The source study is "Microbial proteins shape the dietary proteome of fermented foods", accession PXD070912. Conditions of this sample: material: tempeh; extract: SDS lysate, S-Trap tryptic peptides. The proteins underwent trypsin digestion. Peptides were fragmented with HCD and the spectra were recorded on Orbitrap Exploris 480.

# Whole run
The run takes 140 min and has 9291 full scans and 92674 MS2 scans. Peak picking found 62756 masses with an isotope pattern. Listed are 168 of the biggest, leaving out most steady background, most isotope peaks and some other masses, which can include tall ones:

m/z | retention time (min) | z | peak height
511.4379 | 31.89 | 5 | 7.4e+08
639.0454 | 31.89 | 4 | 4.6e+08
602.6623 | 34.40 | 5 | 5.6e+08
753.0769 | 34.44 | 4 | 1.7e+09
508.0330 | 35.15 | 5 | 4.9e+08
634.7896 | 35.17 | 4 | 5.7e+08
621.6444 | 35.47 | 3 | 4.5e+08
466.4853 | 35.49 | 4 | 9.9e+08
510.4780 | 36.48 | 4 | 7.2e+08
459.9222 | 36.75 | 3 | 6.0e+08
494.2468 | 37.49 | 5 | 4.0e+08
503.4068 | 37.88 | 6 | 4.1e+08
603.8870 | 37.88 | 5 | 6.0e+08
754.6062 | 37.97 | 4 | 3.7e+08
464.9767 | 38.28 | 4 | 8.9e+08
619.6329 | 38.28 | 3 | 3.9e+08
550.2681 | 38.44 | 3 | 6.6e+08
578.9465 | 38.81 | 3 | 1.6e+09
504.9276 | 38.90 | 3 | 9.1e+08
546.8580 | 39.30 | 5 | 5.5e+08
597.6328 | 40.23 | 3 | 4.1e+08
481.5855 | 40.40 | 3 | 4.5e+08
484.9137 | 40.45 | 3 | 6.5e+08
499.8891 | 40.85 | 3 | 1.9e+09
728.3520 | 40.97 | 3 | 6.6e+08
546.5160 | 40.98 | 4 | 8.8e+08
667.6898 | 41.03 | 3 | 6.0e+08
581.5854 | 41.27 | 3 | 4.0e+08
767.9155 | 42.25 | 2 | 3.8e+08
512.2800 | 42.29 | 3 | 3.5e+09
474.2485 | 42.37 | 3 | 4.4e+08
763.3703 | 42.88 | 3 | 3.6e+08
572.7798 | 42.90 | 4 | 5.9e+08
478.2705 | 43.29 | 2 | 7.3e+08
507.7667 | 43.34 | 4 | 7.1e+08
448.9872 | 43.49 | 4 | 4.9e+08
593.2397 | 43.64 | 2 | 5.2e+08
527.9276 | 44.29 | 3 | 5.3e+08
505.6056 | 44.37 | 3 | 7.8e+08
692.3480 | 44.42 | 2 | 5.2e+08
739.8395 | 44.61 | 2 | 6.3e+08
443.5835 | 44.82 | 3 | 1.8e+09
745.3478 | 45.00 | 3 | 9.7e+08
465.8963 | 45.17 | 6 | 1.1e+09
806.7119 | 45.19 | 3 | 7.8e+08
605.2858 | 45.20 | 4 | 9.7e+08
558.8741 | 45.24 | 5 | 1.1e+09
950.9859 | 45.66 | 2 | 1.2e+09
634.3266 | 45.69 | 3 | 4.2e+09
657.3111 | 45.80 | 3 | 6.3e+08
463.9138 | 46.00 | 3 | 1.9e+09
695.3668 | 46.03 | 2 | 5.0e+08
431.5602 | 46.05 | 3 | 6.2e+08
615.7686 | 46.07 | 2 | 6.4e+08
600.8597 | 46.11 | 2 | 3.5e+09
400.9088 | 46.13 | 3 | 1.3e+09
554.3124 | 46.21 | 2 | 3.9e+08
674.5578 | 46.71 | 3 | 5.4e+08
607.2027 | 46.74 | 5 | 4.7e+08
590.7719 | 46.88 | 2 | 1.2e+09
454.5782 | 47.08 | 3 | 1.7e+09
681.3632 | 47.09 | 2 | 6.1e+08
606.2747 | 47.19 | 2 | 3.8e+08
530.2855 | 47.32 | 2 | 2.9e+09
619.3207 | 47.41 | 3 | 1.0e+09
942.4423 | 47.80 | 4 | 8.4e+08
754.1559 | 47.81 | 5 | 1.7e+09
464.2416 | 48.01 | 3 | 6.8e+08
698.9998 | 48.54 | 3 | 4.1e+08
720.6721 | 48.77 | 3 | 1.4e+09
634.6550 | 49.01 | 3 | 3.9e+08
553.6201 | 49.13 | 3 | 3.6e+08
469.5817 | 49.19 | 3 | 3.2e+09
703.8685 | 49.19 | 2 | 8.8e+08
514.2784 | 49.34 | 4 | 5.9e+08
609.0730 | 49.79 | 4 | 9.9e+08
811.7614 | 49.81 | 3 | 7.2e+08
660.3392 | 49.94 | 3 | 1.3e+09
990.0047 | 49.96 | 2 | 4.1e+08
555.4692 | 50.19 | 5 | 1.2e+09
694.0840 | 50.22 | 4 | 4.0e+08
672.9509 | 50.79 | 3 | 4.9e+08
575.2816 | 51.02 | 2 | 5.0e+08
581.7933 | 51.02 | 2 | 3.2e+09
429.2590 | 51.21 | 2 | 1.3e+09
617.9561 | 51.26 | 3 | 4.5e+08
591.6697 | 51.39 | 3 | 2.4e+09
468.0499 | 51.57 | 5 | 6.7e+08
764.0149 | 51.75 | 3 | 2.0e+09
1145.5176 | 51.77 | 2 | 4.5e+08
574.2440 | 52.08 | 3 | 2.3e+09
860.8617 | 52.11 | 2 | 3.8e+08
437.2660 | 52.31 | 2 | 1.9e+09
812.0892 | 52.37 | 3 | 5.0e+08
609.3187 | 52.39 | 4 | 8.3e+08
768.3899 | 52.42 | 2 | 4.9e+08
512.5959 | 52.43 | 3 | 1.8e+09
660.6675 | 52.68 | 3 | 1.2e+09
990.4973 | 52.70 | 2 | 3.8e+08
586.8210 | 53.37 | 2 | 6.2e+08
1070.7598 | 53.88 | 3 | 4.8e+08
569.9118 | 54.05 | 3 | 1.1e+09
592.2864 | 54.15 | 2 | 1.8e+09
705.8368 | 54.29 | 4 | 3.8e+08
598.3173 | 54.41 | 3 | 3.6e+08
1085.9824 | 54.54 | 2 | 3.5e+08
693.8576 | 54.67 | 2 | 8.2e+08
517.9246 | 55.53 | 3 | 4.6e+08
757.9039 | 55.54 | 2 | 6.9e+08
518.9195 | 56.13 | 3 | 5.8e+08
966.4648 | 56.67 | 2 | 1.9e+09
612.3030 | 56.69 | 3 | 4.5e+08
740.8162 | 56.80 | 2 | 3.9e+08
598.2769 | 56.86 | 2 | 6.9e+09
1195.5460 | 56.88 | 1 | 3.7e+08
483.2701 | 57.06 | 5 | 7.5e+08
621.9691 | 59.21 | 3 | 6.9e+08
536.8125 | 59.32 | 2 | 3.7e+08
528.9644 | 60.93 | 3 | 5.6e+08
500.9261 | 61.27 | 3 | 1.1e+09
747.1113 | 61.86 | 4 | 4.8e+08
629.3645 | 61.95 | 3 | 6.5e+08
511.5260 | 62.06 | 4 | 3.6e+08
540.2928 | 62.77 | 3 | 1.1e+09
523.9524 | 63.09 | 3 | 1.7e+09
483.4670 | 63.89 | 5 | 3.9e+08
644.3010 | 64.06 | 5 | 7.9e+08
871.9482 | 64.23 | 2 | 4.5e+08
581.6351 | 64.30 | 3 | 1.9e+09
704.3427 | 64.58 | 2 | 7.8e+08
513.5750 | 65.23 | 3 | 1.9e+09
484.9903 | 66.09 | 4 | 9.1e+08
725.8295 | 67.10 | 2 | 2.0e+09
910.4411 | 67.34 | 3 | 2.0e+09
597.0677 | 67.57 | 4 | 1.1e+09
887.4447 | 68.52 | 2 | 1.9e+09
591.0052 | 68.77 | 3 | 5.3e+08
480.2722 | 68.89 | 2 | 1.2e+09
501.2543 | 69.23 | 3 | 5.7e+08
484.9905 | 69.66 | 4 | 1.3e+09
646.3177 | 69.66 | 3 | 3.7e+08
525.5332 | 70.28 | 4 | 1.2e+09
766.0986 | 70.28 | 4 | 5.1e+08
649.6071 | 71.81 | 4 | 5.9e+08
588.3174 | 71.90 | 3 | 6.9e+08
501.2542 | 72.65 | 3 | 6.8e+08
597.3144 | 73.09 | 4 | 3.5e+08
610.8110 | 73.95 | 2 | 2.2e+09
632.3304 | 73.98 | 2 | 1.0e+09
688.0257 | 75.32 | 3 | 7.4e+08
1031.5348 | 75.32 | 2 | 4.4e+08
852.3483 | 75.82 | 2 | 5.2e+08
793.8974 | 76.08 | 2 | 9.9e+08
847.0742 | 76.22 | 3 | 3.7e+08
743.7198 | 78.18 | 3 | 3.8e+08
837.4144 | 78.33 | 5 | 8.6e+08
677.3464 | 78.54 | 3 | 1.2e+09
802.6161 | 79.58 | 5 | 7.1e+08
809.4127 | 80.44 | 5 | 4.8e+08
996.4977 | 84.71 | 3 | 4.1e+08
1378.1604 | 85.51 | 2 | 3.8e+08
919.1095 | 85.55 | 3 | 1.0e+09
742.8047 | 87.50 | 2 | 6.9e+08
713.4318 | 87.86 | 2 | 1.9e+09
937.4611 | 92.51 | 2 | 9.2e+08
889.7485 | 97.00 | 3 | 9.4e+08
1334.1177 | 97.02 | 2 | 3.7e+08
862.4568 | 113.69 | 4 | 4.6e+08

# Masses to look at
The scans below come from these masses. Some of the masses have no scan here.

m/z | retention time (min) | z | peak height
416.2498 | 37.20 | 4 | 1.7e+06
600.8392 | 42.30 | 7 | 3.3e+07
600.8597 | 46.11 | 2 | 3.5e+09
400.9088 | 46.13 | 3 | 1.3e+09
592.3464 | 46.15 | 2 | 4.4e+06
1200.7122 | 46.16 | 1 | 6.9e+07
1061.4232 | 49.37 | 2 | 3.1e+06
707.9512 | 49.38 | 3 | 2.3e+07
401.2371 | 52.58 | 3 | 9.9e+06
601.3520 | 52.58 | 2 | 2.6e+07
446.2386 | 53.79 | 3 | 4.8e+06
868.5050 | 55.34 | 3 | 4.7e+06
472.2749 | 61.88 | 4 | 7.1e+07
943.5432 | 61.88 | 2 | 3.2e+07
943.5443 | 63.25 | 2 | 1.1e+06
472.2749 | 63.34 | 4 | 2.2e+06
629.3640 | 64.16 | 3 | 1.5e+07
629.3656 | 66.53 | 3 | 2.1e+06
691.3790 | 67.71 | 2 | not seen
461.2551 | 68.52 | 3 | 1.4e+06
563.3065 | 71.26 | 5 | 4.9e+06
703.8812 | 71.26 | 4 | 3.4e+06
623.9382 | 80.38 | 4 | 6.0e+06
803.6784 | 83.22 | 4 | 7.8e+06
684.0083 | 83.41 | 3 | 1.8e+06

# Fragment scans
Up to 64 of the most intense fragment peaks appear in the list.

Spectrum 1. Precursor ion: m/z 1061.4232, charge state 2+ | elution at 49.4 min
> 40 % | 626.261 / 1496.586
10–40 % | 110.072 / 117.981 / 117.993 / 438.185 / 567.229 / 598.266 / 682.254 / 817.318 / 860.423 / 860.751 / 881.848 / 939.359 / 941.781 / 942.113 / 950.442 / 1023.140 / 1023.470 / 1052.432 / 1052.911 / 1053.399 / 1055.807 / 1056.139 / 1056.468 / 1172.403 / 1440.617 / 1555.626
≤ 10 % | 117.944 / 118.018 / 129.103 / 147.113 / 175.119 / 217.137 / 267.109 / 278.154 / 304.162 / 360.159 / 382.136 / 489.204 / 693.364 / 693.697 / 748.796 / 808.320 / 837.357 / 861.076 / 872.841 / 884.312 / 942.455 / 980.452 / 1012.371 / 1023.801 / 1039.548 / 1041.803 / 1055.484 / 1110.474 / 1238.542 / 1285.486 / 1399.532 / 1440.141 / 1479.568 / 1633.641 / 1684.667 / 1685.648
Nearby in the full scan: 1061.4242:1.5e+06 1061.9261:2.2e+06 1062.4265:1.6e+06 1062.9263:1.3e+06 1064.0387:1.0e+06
ID: MIDEHPNLC(cam)QSDDEC(cam)MK [0.99]
Peak assignments:
110.07	immonium H
129.10	y1-H2O
147.11	y1
217.14	a2
267.11	internal-EH
278.15	y2
360.16	b3
382.14	internal-DEH
438.19	y3
489.20	b4
567.23	y4
598.27	a5
626.26	b5
682.25	y5
748.80	y12^2
808.32	y13-H2O^2
817.32	y13^2
837.36	b7
872.84	y14-H2O^2
881.85	y14^2
884.31	y7
939.36	y15^2
950.44	b8
1012.37	y8
1052.91	prec-NH3^2
1110.47	b9
1172.40	y9
1238.54	b10
1285.49	y10
1399.53	y11
1479.57	y12-NH3
1496.59	y12
1555.63	b13
1633.64	y13
1684.67	b14

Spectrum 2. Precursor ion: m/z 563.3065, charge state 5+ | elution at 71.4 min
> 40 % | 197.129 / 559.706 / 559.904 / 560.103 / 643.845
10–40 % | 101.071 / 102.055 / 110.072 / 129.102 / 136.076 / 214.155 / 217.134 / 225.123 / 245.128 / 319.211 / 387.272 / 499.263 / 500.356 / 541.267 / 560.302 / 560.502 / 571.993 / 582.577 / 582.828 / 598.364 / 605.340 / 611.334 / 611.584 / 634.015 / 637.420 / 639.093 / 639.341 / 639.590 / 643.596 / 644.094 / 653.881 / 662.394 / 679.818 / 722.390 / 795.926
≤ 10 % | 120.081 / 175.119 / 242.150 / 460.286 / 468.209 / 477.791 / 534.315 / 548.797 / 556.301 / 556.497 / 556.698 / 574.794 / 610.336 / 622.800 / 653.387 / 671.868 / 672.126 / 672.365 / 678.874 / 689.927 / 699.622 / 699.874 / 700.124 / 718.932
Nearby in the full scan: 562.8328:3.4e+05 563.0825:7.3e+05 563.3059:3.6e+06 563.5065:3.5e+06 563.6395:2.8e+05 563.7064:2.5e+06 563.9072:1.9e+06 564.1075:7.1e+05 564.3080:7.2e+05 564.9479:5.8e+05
ID: QLEDGRTLADYNIQKESTLHLVLR [0.85]; else QLEDGRTLADYNIQKESTLHLVIR [0.15]
Leucine and isoleucine cannot be told apart here.
Peak assignments for the leading candidate:
101.07	a1
102.06	immonium E
110.07	immonium H
136.08	immonium Y
175.12	y1
214.16	a2
225.12	b2-NH3
242.15	b2
319.21	y5^2
387.27	y3
468.21	b4-H2O
500.36	y4
534.32	y9^2
541.27	b10-H2O^2
559.71	prec-H2O^5
559.90	prec-NH3^5
560.10	prec-NH3^5+i
560.30	prec-NH3^5+2i
560.50	prec-NH3^5+3i
571.99	y14^3
598.36	y10^2
610.34	y15^3
622.80	b11-H2O^2
634.02	y16^3
637.42	y5
653.39	y11-H2O^2
653.88	y11-NH3^2
662.39	y11^2
679.82	b12-H2O^2
718.93	y12^2

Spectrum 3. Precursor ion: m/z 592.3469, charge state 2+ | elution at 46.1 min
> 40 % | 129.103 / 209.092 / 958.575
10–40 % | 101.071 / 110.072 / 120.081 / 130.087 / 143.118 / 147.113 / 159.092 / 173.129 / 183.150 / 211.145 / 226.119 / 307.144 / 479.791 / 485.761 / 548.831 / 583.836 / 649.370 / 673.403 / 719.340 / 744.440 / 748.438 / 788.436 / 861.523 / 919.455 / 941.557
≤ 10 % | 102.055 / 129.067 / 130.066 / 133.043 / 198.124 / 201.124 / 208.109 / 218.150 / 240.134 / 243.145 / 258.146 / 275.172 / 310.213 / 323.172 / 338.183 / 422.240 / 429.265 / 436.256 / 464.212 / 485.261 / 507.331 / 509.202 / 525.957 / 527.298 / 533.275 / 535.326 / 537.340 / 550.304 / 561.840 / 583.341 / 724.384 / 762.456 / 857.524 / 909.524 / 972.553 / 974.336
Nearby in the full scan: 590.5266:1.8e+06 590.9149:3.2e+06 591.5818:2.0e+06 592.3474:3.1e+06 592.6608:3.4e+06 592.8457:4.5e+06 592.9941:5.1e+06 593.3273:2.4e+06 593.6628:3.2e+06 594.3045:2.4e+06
ID: N(-nh3)KPLVVQFQK [0.75]
Peak assignments:
101.07	immonium Q
120.08	immonium F
129.10	y1-H2O
130.09	y1-NH3
147.11	y1
183.15	internal-PL-CO
198.12	a2
208.11	b2-H2O
209.09	b2-NH3
211.15	internal-PL
226.12	b2
258.15	y2-NH3
275.17	y2
310.21	internal-PLV
323.17	b3
422.24	y3
436.26	b4
479.79	y8^2
507.33	a5
533.28	y4-NH3
535.33	b5
537.34	internal-PLVVQ
550.30	y4
583.34	prec-H2O^2
583.84	prec-NH3^2
649.37	y5
744.44	b7-H2O
748.44	y6
762.46	b7
861.52	y7
909.52	b8
941.56	y8-NH3
958.58	y8

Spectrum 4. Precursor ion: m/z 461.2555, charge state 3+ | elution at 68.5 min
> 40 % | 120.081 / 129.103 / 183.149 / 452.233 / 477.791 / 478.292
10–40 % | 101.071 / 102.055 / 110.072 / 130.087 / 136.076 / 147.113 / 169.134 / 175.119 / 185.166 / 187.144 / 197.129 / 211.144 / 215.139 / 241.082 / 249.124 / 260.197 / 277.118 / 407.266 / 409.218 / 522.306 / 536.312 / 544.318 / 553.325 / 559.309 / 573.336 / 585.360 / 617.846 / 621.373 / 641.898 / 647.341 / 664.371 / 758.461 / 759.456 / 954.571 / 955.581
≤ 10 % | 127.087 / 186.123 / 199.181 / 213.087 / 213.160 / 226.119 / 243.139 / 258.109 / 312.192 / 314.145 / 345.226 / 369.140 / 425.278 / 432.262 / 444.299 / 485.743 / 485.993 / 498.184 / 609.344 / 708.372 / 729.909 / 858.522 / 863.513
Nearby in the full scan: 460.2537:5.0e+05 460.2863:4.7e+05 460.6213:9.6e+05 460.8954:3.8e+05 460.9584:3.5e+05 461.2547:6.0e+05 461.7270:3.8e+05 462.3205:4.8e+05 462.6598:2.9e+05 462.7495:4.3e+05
ID: FEEINKVLFSR [0.99]
Peak assignments:
102.06	immonium E
120.08	immonium F
175.12	y1
249.12	a2
277.12	b2
409.22	y3
432.26	y7^2
522.31	y4
544.32	y9-H2O^2
553.33	y9^2
617.85	y10^2
621.37	y5
863.51	y7

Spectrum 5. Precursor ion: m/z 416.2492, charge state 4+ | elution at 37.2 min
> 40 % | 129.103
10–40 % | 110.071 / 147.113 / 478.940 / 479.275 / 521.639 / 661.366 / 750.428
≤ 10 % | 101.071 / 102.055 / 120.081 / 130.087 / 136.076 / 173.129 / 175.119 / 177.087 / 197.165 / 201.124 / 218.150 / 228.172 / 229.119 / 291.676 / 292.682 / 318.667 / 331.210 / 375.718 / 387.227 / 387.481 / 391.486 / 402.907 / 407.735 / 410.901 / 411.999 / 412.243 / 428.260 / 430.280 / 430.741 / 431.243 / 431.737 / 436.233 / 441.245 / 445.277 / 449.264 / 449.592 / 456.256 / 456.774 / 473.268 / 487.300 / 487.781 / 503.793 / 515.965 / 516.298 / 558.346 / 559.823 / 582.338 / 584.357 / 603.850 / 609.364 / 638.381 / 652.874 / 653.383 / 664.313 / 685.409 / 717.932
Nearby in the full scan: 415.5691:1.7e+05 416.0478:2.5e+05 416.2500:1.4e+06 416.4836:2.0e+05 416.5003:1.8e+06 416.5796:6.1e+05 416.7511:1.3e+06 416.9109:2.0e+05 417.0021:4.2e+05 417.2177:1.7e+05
ID: no confident match

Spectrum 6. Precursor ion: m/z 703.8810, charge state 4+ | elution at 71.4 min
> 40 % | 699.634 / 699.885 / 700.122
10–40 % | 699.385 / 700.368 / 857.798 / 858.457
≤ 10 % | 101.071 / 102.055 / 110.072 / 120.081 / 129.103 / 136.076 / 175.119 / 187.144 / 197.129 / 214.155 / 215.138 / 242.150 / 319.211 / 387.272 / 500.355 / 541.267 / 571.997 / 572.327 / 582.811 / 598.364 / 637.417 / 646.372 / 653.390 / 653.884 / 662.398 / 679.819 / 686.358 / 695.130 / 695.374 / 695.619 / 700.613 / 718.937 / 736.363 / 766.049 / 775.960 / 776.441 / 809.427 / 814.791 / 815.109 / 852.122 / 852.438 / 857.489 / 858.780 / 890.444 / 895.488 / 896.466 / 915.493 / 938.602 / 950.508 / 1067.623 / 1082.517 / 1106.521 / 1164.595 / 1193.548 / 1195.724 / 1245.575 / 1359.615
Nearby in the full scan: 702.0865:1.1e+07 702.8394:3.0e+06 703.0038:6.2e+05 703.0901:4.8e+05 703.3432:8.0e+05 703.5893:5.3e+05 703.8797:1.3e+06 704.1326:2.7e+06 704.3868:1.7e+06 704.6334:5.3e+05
The same neutral mass as scan 2, in a different charge state and at about the same time. The peaks in common include that scan's y3, y4, y5, y5^2, y10^2, y11^2, y12^2 and y14^3.
ID: QLEDGRTLADYNIQKESTLHLVLR [0.85]; else QLEDGRTLADYNIQKESTLHLVIR [0.15]
Leucine and isoleucine cannot be told apart here.
Peak assignments for the leading candidate:
101.07	a1
102.06	immonium E
110.07	immonium H
136.08	immonium Y
175.12	y1
187.14	internal-TL-CO
197.13	internal-TL-H2O
214.16	a2
215.14	internal-TL
242.15	b2
319.21	y5^2
387.27	y3
500.36	y4
541.27	b10-H2O^2
572.00	y14^3
572.33	y14^3+i
598.36	y10^2
637.42	y5
653.39	y11-H2O^2
653.88	y11-NH3^2
662.40	y11^2
679.82	b12-H2O^2
699.39	prec-H2O^4
699.63	prec-NH3^4
699.89	prec-NH3^4+i
718.94	y12^2
736.36	b13-H2O^2
775.96	y13^2
776.44	y20^3
809.43	b21^3
814.79	y21^3
857.49	y14^2
857.80	y22^3
895.49	y23^3
950.51	y16^2
1067.62	y9
1082.52	b10-NH3
1195.72	y10
1245.58	b11-NH3
1359.62	b12-NH3

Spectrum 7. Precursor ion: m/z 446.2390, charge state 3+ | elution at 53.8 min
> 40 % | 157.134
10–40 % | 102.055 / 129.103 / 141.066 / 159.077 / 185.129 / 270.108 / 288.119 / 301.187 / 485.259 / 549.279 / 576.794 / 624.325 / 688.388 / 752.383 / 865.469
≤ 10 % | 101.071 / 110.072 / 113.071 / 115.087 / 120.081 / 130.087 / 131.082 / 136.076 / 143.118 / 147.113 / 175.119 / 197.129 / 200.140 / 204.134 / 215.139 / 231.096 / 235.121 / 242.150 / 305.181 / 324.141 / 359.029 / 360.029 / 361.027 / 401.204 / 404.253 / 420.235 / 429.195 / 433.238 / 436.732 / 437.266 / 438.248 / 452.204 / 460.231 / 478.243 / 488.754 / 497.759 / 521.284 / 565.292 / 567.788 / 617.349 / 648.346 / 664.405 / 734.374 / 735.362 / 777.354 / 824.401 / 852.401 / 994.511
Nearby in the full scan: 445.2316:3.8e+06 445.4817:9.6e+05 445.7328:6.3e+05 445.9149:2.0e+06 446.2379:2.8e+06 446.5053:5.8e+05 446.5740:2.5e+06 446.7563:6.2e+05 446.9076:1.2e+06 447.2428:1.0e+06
ID: AIGTEIQWHPGK [0.99]
Peak assignments:
101.07	immonium Q
102.06	immonium E
110.07	immonium H
129.10	y1-H2O
130.09	y1-NH3
131.08	internal-GT-CO
141.07	internal-GT-H2O
147.11	y1
157.13	a2
159.08	internal-GT
185.13	b2
204.13	y2
231.10	internal-TE
235.12	internal-HP
242.15	b3
270.11	internal-GTE-H2O
288.12	internal-GTE
301.19	y3
401.20	internal-IGTE
420.24	y4-H2O
433.24	y7^2
438.25	y4
452.20	internal-QWH
488.75	y8-H2O^2
497.76	y8^2
565.29	internal-IQWH
567.79	y10-H2O^2
576.79	y10^2
624.33	y5
735.36	y6-NH3
752.38	y6
865.47	y7
994.51	y8

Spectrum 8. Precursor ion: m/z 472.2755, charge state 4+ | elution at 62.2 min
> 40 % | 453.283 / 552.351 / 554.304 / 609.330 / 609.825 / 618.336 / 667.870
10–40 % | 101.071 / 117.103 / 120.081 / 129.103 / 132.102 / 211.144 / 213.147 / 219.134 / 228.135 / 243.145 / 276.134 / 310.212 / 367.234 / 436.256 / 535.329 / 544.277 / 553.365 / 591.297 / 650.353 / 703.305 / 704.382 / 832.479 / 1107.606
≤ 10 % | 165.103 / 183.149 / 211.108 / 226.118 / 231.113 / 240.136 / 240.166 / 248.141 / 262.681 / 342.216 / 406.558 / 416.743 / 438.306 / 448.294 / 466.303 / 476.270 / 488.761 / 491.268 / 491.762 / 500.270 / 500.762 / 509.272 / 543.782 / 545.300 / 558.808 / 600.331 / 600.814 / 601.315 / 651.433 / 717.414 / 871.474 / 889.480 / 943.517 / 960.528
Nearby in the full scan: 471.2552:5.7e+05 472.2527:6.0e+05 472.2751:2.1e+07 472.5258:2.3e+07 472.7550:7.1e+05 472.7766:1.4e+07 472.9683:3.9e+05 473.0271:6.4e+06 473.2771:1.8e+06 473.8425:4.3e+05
ID: unidentified

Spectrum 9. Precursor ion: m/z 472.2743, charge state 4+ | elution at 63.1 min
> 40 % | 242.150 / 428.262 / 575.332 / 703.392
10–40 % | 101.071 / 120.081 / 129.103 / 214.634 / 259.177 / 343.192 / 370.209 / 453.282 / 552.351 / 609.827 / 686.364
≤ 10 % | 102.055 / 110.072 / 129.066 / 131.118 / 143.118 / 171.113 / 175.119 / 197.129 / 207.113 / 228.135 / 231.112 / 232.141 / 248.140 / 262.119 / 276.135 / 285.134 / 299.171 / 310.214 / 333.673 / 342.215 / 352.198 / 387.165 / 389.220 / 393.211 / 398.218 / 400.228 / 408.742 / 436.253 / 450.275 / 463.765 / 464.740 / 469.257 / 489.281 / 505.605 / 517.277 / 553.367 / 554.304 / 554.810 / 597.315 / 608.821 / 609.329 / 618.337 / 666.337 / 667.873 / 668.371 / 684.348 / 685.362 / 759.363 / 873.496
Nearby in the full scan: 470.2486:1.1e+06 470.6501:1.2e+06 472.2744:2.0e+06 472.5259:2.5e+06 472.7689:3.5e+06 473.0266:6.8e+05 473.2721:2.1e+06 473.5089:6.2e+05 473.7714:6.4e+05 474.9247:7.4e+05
ID: NKPLVVQFQKVDK(me)ESL [0.10]; else NKPLVVQFQKVD(me)KESL [0.10]; else NKPLVVQFQK(me)VDKESL [0.10]; else NKPLVVQFQKVDKE(me)SL [0.10]
The peaks do not settle the modification site.
Peak assignments for the leading candidate:
101.07	immonium Q
102.06	immonium E
120.08	immonium F
436.25	b4-NH3
453.28	b4
552.35	b5
554.30	y9^2
554.81	y9^2+i
609.33	y10-H2O^2
609.83	y10-NH3^2
618.34	y10^2
667.87	y11^2
668.37	y11^2+i
686.36	y6-H2O

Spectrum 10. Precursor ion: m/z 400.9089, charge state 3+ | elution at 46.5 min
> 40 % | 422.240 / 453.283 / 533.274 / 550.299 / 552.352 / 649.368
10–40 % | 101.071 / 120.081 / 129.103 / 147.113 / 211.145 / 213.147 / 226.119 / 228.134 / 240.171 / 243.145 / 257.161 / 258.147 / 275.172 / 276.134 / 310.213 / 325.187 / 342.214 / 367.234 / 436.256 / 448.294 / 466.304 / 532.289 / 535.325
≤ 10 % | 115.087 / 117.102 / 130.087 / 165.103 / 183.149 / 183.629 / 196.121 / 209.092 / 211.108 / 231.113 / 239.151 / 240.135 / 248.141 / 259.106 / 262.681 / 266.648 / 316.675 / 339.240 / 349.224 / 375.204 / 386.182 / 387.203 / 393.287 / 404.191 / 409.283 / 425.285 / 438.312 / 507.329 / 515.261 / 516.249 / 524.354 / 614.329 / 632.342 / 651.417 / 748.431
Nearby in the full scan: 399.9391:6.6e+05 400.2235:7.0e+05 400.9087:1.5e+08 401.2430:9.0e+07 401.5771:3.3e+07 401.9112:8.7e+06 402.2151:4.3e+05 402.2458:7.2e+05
ID: NKPLVVQFQK [0.99]
Peak assignments:
101.07	immonium Q
120.08	immonium F
129.10	y1-H2O
130.09	y1-NH3
147.11	y1
183.15	internal-PL-CO
211.15	internal-PL
226.12	b2-NH3
228.13	internal-VQ
243.15	b2
248.14	internal-QF-CO
257.16	y2-H2O
258.15	y2-NH3
275.17	y2
276.13	internal-QF
310.21	internal-PLV
316.68	y5-NH3^2
325.19	y5^2
339.24	internal-KPL
375.20	internal-VQF
404.19	internal-QFQ
409.28	internal-PLVV
422.24	y3
425.29	a4
436.26	b4-NH3
453.28	b4
524.35	a5
532.29	y4-H2O
533.27	y4-NH3
535.33	b5-NH3
550.30	y4
552.35	b5
632.34	y5-NH3
649.37	y5
651.42	b6
748.43	y6

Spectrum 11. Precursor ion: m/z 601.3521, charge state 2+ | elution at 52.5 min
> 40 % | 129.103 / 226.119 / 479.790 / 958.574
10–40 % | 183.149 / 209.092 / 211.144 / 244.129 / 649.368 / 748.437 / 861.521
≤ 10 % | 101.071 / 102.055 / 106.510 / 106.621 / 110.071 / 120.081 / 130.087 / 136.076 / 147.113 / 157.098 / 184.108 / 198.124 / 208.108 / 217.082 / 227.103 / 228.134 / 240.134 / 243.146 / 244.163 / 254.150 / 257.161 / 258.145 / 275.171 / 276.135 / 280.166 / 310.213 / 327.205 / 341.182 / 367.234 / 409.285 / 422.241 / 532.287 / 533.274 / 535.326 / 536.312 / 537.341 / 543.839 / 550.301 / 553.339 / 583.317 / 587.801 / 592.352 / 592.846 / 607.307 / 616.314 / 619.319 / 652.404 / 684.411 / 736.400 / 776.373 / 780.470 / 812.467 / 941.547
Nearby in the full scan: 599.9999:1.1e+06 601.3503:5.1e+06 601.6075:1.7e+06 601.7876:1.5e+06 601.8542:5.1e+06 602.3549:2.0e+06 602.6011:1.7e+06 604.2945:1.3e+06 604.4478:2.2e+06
Compared with scan 10, the neutral mass is about 0.98 Da heavier. Shared peaks include that scan's y1, y2, y3, y4, y5 and y6. Shifted by that mass: that scan's b2 to 244.13, b5 to 553.34, b6 to 652.40.
ID: N(deam)KPLVVQFQK [0.99]
Peak assignments:
101.07	immonium Q
120.08	immonium F
129.10	y1-H2O
130.09	y1-NH3
147.11	y1
183.15	internal-PL-CO
211.14	internal-PL
226.12	b2-H2O
227.10	b2-NH3
228.13	internal-VQ
244.13	b2
257.16	y2-H2O
258.15	y2-NH3
275.17	y2
276.14	internal-QF
310.21	internal-PLV
327.21	internal-VVQ
341.18	b3
409.29	internal-PLVV
422.24	y3
479.79	y8^2
532.29	y4-H2O
533.27	y4-NH3
535.33	b5-H2O
536.31	b5-NH3
537.34	internal-PLVVQ
543.84	y9^2
550.30	y4
553.34	b5
592.35	prec-H2O^2
649.37	y5
652.40	b6
684.41	internal-PLVVQF
748.44	y6
780.47	b7
861.52	y7
941.55	y8-NH3
958.57	y8

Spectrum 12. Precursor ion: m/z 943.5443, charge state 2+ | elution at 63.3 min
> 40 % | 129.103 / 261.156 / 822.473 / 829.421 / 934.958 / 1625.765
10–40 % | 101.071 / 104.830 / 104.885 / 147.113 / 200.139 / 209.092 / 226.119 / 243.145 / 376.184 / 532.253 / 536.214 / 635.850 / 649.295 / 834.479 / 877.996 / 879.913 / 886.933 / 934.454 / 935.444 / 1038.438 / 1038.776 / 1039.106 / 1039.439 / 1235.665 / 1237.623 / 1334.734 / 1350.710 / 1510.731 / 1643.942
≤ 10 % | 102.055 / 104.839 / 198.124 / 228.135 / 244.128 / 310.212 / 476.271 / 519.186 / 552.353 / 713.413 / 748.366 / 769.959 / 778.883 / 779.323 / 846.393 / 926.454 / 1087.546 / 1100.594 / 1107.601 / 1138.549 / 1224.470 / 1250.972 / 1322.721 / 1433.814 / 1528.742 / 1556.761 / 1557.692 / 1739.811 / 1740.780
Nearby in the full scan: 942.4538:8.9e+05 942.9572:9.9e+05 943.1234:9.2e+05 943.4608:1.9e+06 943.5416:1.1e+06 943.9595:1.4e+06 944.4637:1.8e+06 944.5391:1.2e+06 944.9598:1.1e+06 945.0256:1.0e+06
ID: unidentified

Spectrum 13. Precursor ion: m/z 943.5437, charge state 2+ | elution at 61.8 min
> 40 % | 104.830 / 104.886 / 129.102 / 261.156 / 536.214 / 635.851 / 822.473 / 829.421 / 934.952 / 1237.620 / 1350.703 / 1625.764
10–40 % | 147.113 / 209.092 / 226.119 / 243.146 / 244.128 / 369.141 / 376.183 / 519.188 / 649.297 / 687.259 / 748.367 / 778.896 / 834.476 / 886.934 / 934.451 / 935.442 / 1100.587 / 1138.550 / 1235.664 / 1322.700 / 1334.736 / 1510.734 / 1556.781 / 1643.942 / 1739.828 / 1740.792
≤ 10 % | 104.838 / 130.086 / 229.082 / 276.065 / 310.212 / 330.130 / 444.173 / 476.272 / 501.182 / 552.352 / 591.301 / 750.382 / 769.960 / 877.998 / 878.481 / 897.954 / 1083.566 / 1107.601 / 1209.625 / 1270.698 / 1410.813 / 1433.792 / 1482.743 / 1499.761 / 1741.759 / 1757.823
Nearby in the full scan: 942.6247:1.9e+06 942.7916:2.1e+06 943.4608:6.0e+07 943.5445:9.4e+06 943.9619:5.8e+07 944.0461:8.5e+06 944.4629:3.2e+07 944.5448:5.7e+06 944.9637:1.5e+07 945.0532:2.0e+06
Compared with scan 10, the neutral mass is about 685.37 Da heavier. The peaks in common include that scan's b2 and b5. Moved by the same mass: that scan's y3 to 1107.60 (y9 here), y4 to 1235.66 (y10 here), y5 to 1334.74 (y11 here), y6 to 1433.79 (y12 here).
ID: NKPLVVQFQK(me)VDKESL [0.80]; else NKPLVVQFQKVD(me)KESL [0.05]
The peaks do not settle the modification site.
Peak assignments for the leading candidate:
226.12	b2-NH3
243.15	b2
476.27	y4
552.35	b5
591.30	y5
769.96	b13^2
822.47	y14^2
834.48	b14^2
878.00	b15^2
1107.60	y9
1235.66	y10
1334.74	y11
1410.81	b12
1433.79	y12
1643.94	y14

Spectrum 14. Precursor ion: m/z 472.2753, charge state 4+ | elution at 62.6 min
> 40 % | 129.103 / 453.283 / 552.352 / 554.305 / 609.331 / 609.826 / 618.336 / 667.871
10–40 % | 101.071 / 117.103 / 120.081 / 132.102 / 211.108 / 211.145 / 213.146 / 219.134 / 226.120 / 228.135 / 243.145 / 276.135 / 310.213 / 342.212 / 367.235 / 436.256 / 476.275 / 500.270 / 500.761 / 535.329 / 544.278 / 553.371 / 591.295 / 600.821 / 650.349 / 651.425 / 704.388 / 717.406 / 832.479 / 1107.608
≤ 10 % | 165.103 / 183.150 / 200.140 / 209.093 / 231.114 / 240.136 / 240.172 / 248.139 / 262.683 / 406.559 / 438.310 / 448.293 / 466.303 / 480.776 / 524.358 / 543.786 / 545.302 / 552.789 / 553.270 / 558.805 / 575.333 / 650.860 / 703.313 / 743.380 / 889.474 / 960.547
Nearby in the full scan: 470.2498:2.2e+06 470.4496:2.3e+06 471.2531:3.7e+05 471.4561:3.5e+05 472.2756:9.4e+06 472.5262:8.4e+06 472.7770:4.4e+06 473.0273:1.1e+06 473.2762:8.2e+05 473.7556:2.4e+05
ID: unassigned

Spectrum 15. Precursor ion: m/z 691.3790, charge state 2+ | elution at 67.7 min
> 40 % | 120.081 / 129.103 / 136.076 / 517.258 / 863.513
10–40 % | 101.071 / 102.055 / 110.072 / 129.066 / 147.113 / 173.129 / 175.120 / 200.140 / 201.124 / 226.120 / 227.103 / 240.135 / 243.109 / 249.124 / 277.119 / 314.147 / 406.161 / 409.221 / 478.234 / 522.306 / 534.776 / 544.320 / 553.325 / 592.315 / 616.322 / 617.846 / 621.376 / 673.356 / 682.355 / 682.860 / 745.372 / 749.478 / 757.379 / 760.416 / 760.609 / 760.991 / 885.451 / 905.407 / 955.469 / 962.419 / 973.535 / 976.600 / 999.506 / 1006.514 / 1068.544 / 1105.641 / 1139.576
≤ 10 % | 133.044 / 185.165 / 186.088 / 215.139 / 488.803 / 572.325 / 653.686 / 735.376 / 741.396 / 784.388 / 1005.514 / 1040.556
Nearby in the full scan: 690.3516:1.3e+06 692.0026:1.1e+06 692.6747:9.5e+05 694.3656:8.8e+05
Same neutral mass as scan 4, at another charge. The peaks in common include that scan's b2, y1, y3, y4, y5, y7, y9^2 and y10^2.
ID: FEEINKVLFSR [0.99]
Peak assignments:
102.06	immonium E
120.08	immonium F
175.12	y1
249.12	a2
277.12	b2
406.16	b3
409.22	y3
488.80	y8^2
522.31	y4
544.32	y9-H2O^2
553.33	y9^2
617.85	y10^2
621.38	y5
749.48	y6
863.51	y7
973.54	b8
976.60	y8
1105.64	y9

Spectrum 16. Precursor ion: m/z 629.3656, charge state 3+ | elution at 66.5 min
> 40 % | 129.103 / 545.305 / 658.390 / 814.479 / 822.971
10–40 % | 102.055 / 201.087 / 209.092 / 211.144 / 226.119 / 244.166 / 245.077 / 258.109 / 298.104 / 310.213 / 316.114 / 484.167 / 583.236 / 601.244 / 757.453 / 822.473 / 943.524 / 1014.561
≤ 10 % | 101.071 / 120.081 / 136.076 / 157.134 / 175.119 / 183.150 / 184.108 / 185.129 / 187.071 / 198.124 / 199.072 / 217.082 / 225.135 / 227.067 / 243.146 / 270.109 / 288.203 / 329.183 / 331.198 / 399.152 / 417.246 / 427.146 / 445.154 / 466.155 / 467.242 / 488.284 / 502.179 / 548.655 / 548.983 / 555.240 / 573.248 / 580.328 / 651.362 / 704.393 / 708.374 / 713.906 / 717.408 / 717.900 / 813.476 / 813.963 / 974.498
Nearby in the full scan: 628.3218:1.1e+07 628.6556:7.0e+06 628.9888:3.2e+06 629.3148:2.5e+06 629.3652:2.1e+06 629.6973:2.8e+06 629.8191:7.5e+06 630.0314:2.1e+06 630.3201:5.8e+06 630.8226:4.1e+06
ID: no confident match

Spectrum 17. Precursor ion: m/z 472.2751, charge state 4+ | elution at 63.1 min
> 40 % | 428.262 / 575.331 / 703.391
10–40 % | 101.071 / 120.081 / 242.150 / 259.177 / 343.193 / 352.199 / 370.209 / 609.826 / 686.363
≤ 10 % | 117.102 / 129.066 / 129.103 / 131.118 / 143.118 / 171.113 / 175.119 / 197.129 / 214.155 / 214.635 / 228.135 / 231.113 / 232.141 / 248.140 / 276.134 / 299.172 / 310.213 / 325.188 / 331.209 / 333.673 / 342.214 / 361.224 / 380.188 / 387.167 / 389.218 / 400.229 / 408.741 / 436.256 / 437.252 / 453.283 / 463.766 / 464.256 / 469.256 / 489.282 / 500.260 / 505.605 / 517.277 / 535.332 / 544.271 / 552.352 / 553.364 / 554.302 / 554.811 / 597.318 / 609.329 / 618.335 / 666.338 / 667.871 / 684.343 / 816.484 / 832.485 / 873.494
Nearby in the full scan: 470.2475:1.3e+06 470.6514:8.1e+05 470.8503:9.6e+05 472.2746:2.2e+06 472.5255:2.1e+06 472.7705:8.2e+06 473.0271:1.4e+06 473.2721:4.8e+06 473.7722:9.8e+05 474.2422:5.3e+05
ID: NKPLVVQFQKVDK(me)ESL [0.10]; else NKPLVVQFQK(me)VDKESL [0.10]; else NKPLVVQFQKVD(me)KESL [0.10]; else NKPLVVQFQKVDKE(me)SL [0.10]
The peaks do not settle the modification site.
Peak assignments for the leading candidate:
101.07	immonium Q
120.08	immonium F
436.26	b4-NH3
453.28	b4
552.35	b5
554.30	y9^2
609.33	y10-H2O^2
609.83	y10-NH3^2
618.34	y10^2
667.87	y11^2
832.49	y7

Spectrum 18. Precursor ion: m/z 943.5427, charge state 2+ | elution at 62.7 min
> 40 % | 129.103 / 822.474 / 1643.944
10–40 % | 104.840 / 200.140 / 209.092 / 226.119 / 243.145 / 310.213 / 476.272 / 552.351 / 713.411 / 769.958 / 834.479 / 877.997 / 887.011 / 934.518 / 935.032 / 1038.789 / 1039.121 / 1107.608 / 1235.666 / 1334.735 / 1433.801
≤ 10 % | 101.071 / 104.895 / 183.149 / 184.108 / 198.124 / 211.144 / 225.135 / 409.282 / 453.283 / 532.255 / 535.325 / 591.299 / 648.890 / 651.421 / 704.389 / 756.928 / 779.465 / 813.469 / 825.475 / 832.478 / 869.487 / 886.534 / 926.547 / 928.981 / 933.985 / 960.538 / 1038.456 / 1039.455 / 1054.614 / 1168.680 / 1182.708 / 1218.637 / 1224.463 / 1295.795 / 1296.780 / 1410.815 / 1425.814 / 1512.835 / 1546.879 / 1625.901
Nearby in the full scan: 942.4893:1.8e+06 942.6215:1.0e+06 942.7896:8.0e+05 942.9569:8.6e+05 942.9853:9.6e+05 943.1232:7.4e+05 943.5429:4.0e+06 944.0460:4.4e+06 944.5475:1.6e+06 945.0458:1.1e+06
ID: unassigned

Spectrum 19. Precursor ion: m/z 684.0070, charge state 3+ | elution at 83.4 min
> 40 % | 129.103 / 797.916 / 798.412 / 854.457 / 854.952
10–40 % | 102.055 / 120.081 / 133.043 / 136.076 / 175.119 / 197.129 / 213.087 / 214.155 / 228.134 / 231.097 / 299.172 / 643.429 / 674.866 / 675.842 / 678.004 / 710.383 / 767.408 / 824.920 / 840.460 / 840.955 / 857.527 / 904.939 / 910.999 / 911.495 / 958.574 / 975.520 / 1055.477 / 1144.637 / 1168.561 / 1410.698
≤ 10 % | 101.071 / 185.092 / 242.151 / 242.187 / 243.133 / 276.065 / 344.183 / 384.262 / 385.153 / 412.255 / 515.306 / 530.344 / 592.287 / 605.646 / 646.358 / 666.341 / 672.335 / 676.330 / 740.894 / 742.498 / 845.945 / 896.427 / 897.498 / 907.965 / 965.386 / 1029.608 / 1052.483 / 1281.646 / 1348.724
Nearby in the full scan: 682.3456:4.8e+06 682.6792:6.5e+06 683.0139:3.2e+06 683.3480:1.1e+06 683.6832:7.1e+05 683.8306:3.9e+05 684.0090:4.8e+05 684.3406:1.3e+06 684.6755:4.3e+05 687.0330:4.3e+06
ID: QLC(cam)DNAGFDATDVLNKLR [0.99]
Peak assignments:
101.07	a1
120.08	immonium F
133.04	immonium C(cam)
175.12	y1
214.16	a2
242.15	b2
385.15	b3-NH3
515.31	y9^2
530.34	y4
643.43	y5
646.36	y11^2
674.87	y12^2
678.00	prec-H2O^3
710.38	y13^2
742.50	y6
767.41	y14^2
824.92	y15^2
857.53	y7
896.43	y16-NH3^2
904.94	y16^2
958.57	y8
1029.61	y9
1144.64	y10
1348.72	y12

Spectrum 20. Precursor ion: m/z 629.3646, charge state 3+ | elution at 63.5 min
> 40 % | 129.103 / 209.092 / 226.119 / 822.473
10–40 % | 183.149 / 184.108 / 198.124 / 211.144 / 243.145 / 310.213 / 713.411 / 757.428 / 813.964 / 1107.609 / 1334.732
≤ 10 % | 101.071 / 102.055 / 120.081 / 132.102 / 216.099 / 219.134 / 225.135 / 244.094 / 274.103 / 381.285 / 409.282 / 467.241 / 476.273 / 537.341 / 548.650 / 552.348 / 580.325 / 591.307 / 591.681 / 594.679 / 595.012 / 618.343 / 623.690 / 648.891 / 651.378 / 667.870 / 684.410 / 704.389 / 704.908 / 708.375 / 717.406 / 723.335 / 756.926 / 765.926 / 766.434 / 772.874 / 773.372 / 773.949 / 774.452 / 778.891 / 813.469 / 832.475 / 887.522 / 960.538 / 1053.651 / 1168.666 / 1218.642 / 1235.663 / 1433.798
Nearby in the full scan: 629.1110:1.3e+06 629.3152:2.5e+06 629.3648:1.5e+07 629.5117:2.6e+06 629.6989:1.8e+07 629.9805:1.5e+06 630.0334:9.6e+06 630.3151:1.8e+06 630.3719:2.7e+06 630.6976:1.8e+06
ID: unassigned

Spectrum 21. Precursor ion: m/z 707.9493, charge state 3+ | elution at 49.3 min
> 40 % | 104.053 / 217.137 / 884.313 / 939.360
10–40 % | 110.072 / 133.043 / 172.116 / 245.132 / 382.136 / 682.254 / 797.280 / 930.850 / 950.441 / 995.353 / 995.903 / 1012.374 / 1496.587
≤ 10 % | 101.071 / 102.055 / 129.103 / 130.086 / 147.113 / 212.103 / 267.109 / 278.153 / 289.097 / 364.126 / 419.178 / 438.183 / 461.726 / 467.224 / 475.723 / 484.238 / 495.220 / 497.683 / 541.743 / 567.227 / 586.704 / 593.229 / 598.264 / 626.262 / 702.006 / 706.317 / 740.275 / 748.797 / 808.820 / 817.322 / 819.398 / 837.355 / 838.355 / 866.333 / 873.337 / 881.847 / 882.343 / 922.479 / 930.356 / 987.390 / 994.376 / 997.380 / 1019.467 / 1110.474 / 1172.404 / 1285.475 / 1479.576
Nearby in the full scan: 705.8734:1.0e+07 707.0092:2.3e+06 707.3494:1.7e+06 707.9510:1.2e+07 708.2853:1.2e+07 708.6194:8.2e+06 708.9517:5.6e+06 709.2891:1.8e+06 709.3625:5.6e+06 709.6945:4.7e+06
Same neutral mass as scan 1, in a different charge state and at about the same time. The peaks in common include scan 1's y8, y9, y10, y12, y12^2, y13^2, y14^2 and y15^2.
ID: MIDEHPNLC(cam)QSDDEC(cam)MK [0.99]
Peak assignments:
101.07	immonium Q
102.06	immonium E
104.05	immonium M
110.07	immonium H
129.10	y1-H2O
130.09	y1-NH3
133.04	immonium C(cam)
147.11	y1
212.10	internal-PN
217.14	a2
245.13	b2
267.11	internal-EH
278.15	y2
289.10	internal-C(cam)Q
364.13	internal-DEH-H2O
382.14	internal-DEH
419.18	b7^2
438.18	y3
475.72	b8^2
495.22	internal-IDEH
497.68	y8-H2O^2
567.23	y4
586.70	y9^2
598.26	a5
626.26	b5
682.25	y5
740.28	y12-NH3^2
748.80	y12^2
797.28	y6
808.82	y13-NH3^2
817.32	y13^2
837.36	b7
838.36	b7+i
873.34	y14-NH3^2
881.85	y14^2
882.34	y14^2+i
884.31	y7
930.36	y15-H2O^2
930.85	y15-NH3^2
939.36	y15^2
950.44	b8
987.39	y16-NH3^2
995.35	y8-NH3
995.90	y16^2
1012.37	y8
1110.47	b9
1172.40	y9
1285.48	y10
1496.59	y12

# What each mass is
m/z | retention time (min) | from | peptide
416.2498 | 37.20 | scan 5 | unlabelled
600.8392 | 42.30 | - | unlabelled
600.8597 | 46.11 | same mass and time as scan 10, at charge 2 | NKPLVVQFQK
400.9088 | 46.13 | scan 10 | NKPLVVQFQK
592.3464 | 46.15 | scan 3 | N(-nh3)KPLVVQFQK (uncertain)
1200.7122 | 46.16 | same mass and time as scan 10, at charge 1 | NKPLVVQFQK
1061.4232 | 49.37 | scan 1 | MIDEHPNLC(cam)QSDDEC(cam)MK
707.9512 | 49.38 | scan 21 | MIDEHPNLC(cam)QSDDEC(cam)MK
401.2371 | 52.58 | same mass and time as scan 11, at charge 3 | N(deam)KPLVVQFQK
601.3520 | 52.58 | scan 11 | N(deam)KPLVVQFQK
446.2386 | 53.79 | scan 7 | AIGTEIQWHPGK
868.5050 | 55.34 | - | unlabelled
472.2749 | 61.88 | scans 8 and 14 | unlabelled
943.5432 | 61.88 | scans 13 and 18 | NKPLVVQFQK(me)VDKESL (site uncertain)
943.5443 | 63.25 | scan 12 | unlabelled
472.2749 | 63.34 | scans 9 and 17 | NKPLVVQFQKVDK(me)ESL (only a guess)
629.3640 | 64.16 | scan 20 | unlabelled
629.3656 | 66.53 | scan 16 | unlabelled
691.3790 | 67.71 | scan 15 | FEEINKVLFSR
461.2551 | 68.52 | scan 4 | FEEINKVLFSR
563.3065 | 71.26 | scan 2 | QLEDGRTLADYNIQKESTLHLVLR
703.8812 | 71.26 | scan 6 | QLEDGRTLADYNIQKESTLHLVLR
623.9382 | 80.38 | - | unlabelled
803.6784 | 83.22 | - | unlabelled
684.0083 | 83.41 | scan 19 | QLC(cam)DNAGFDATDVLNKLR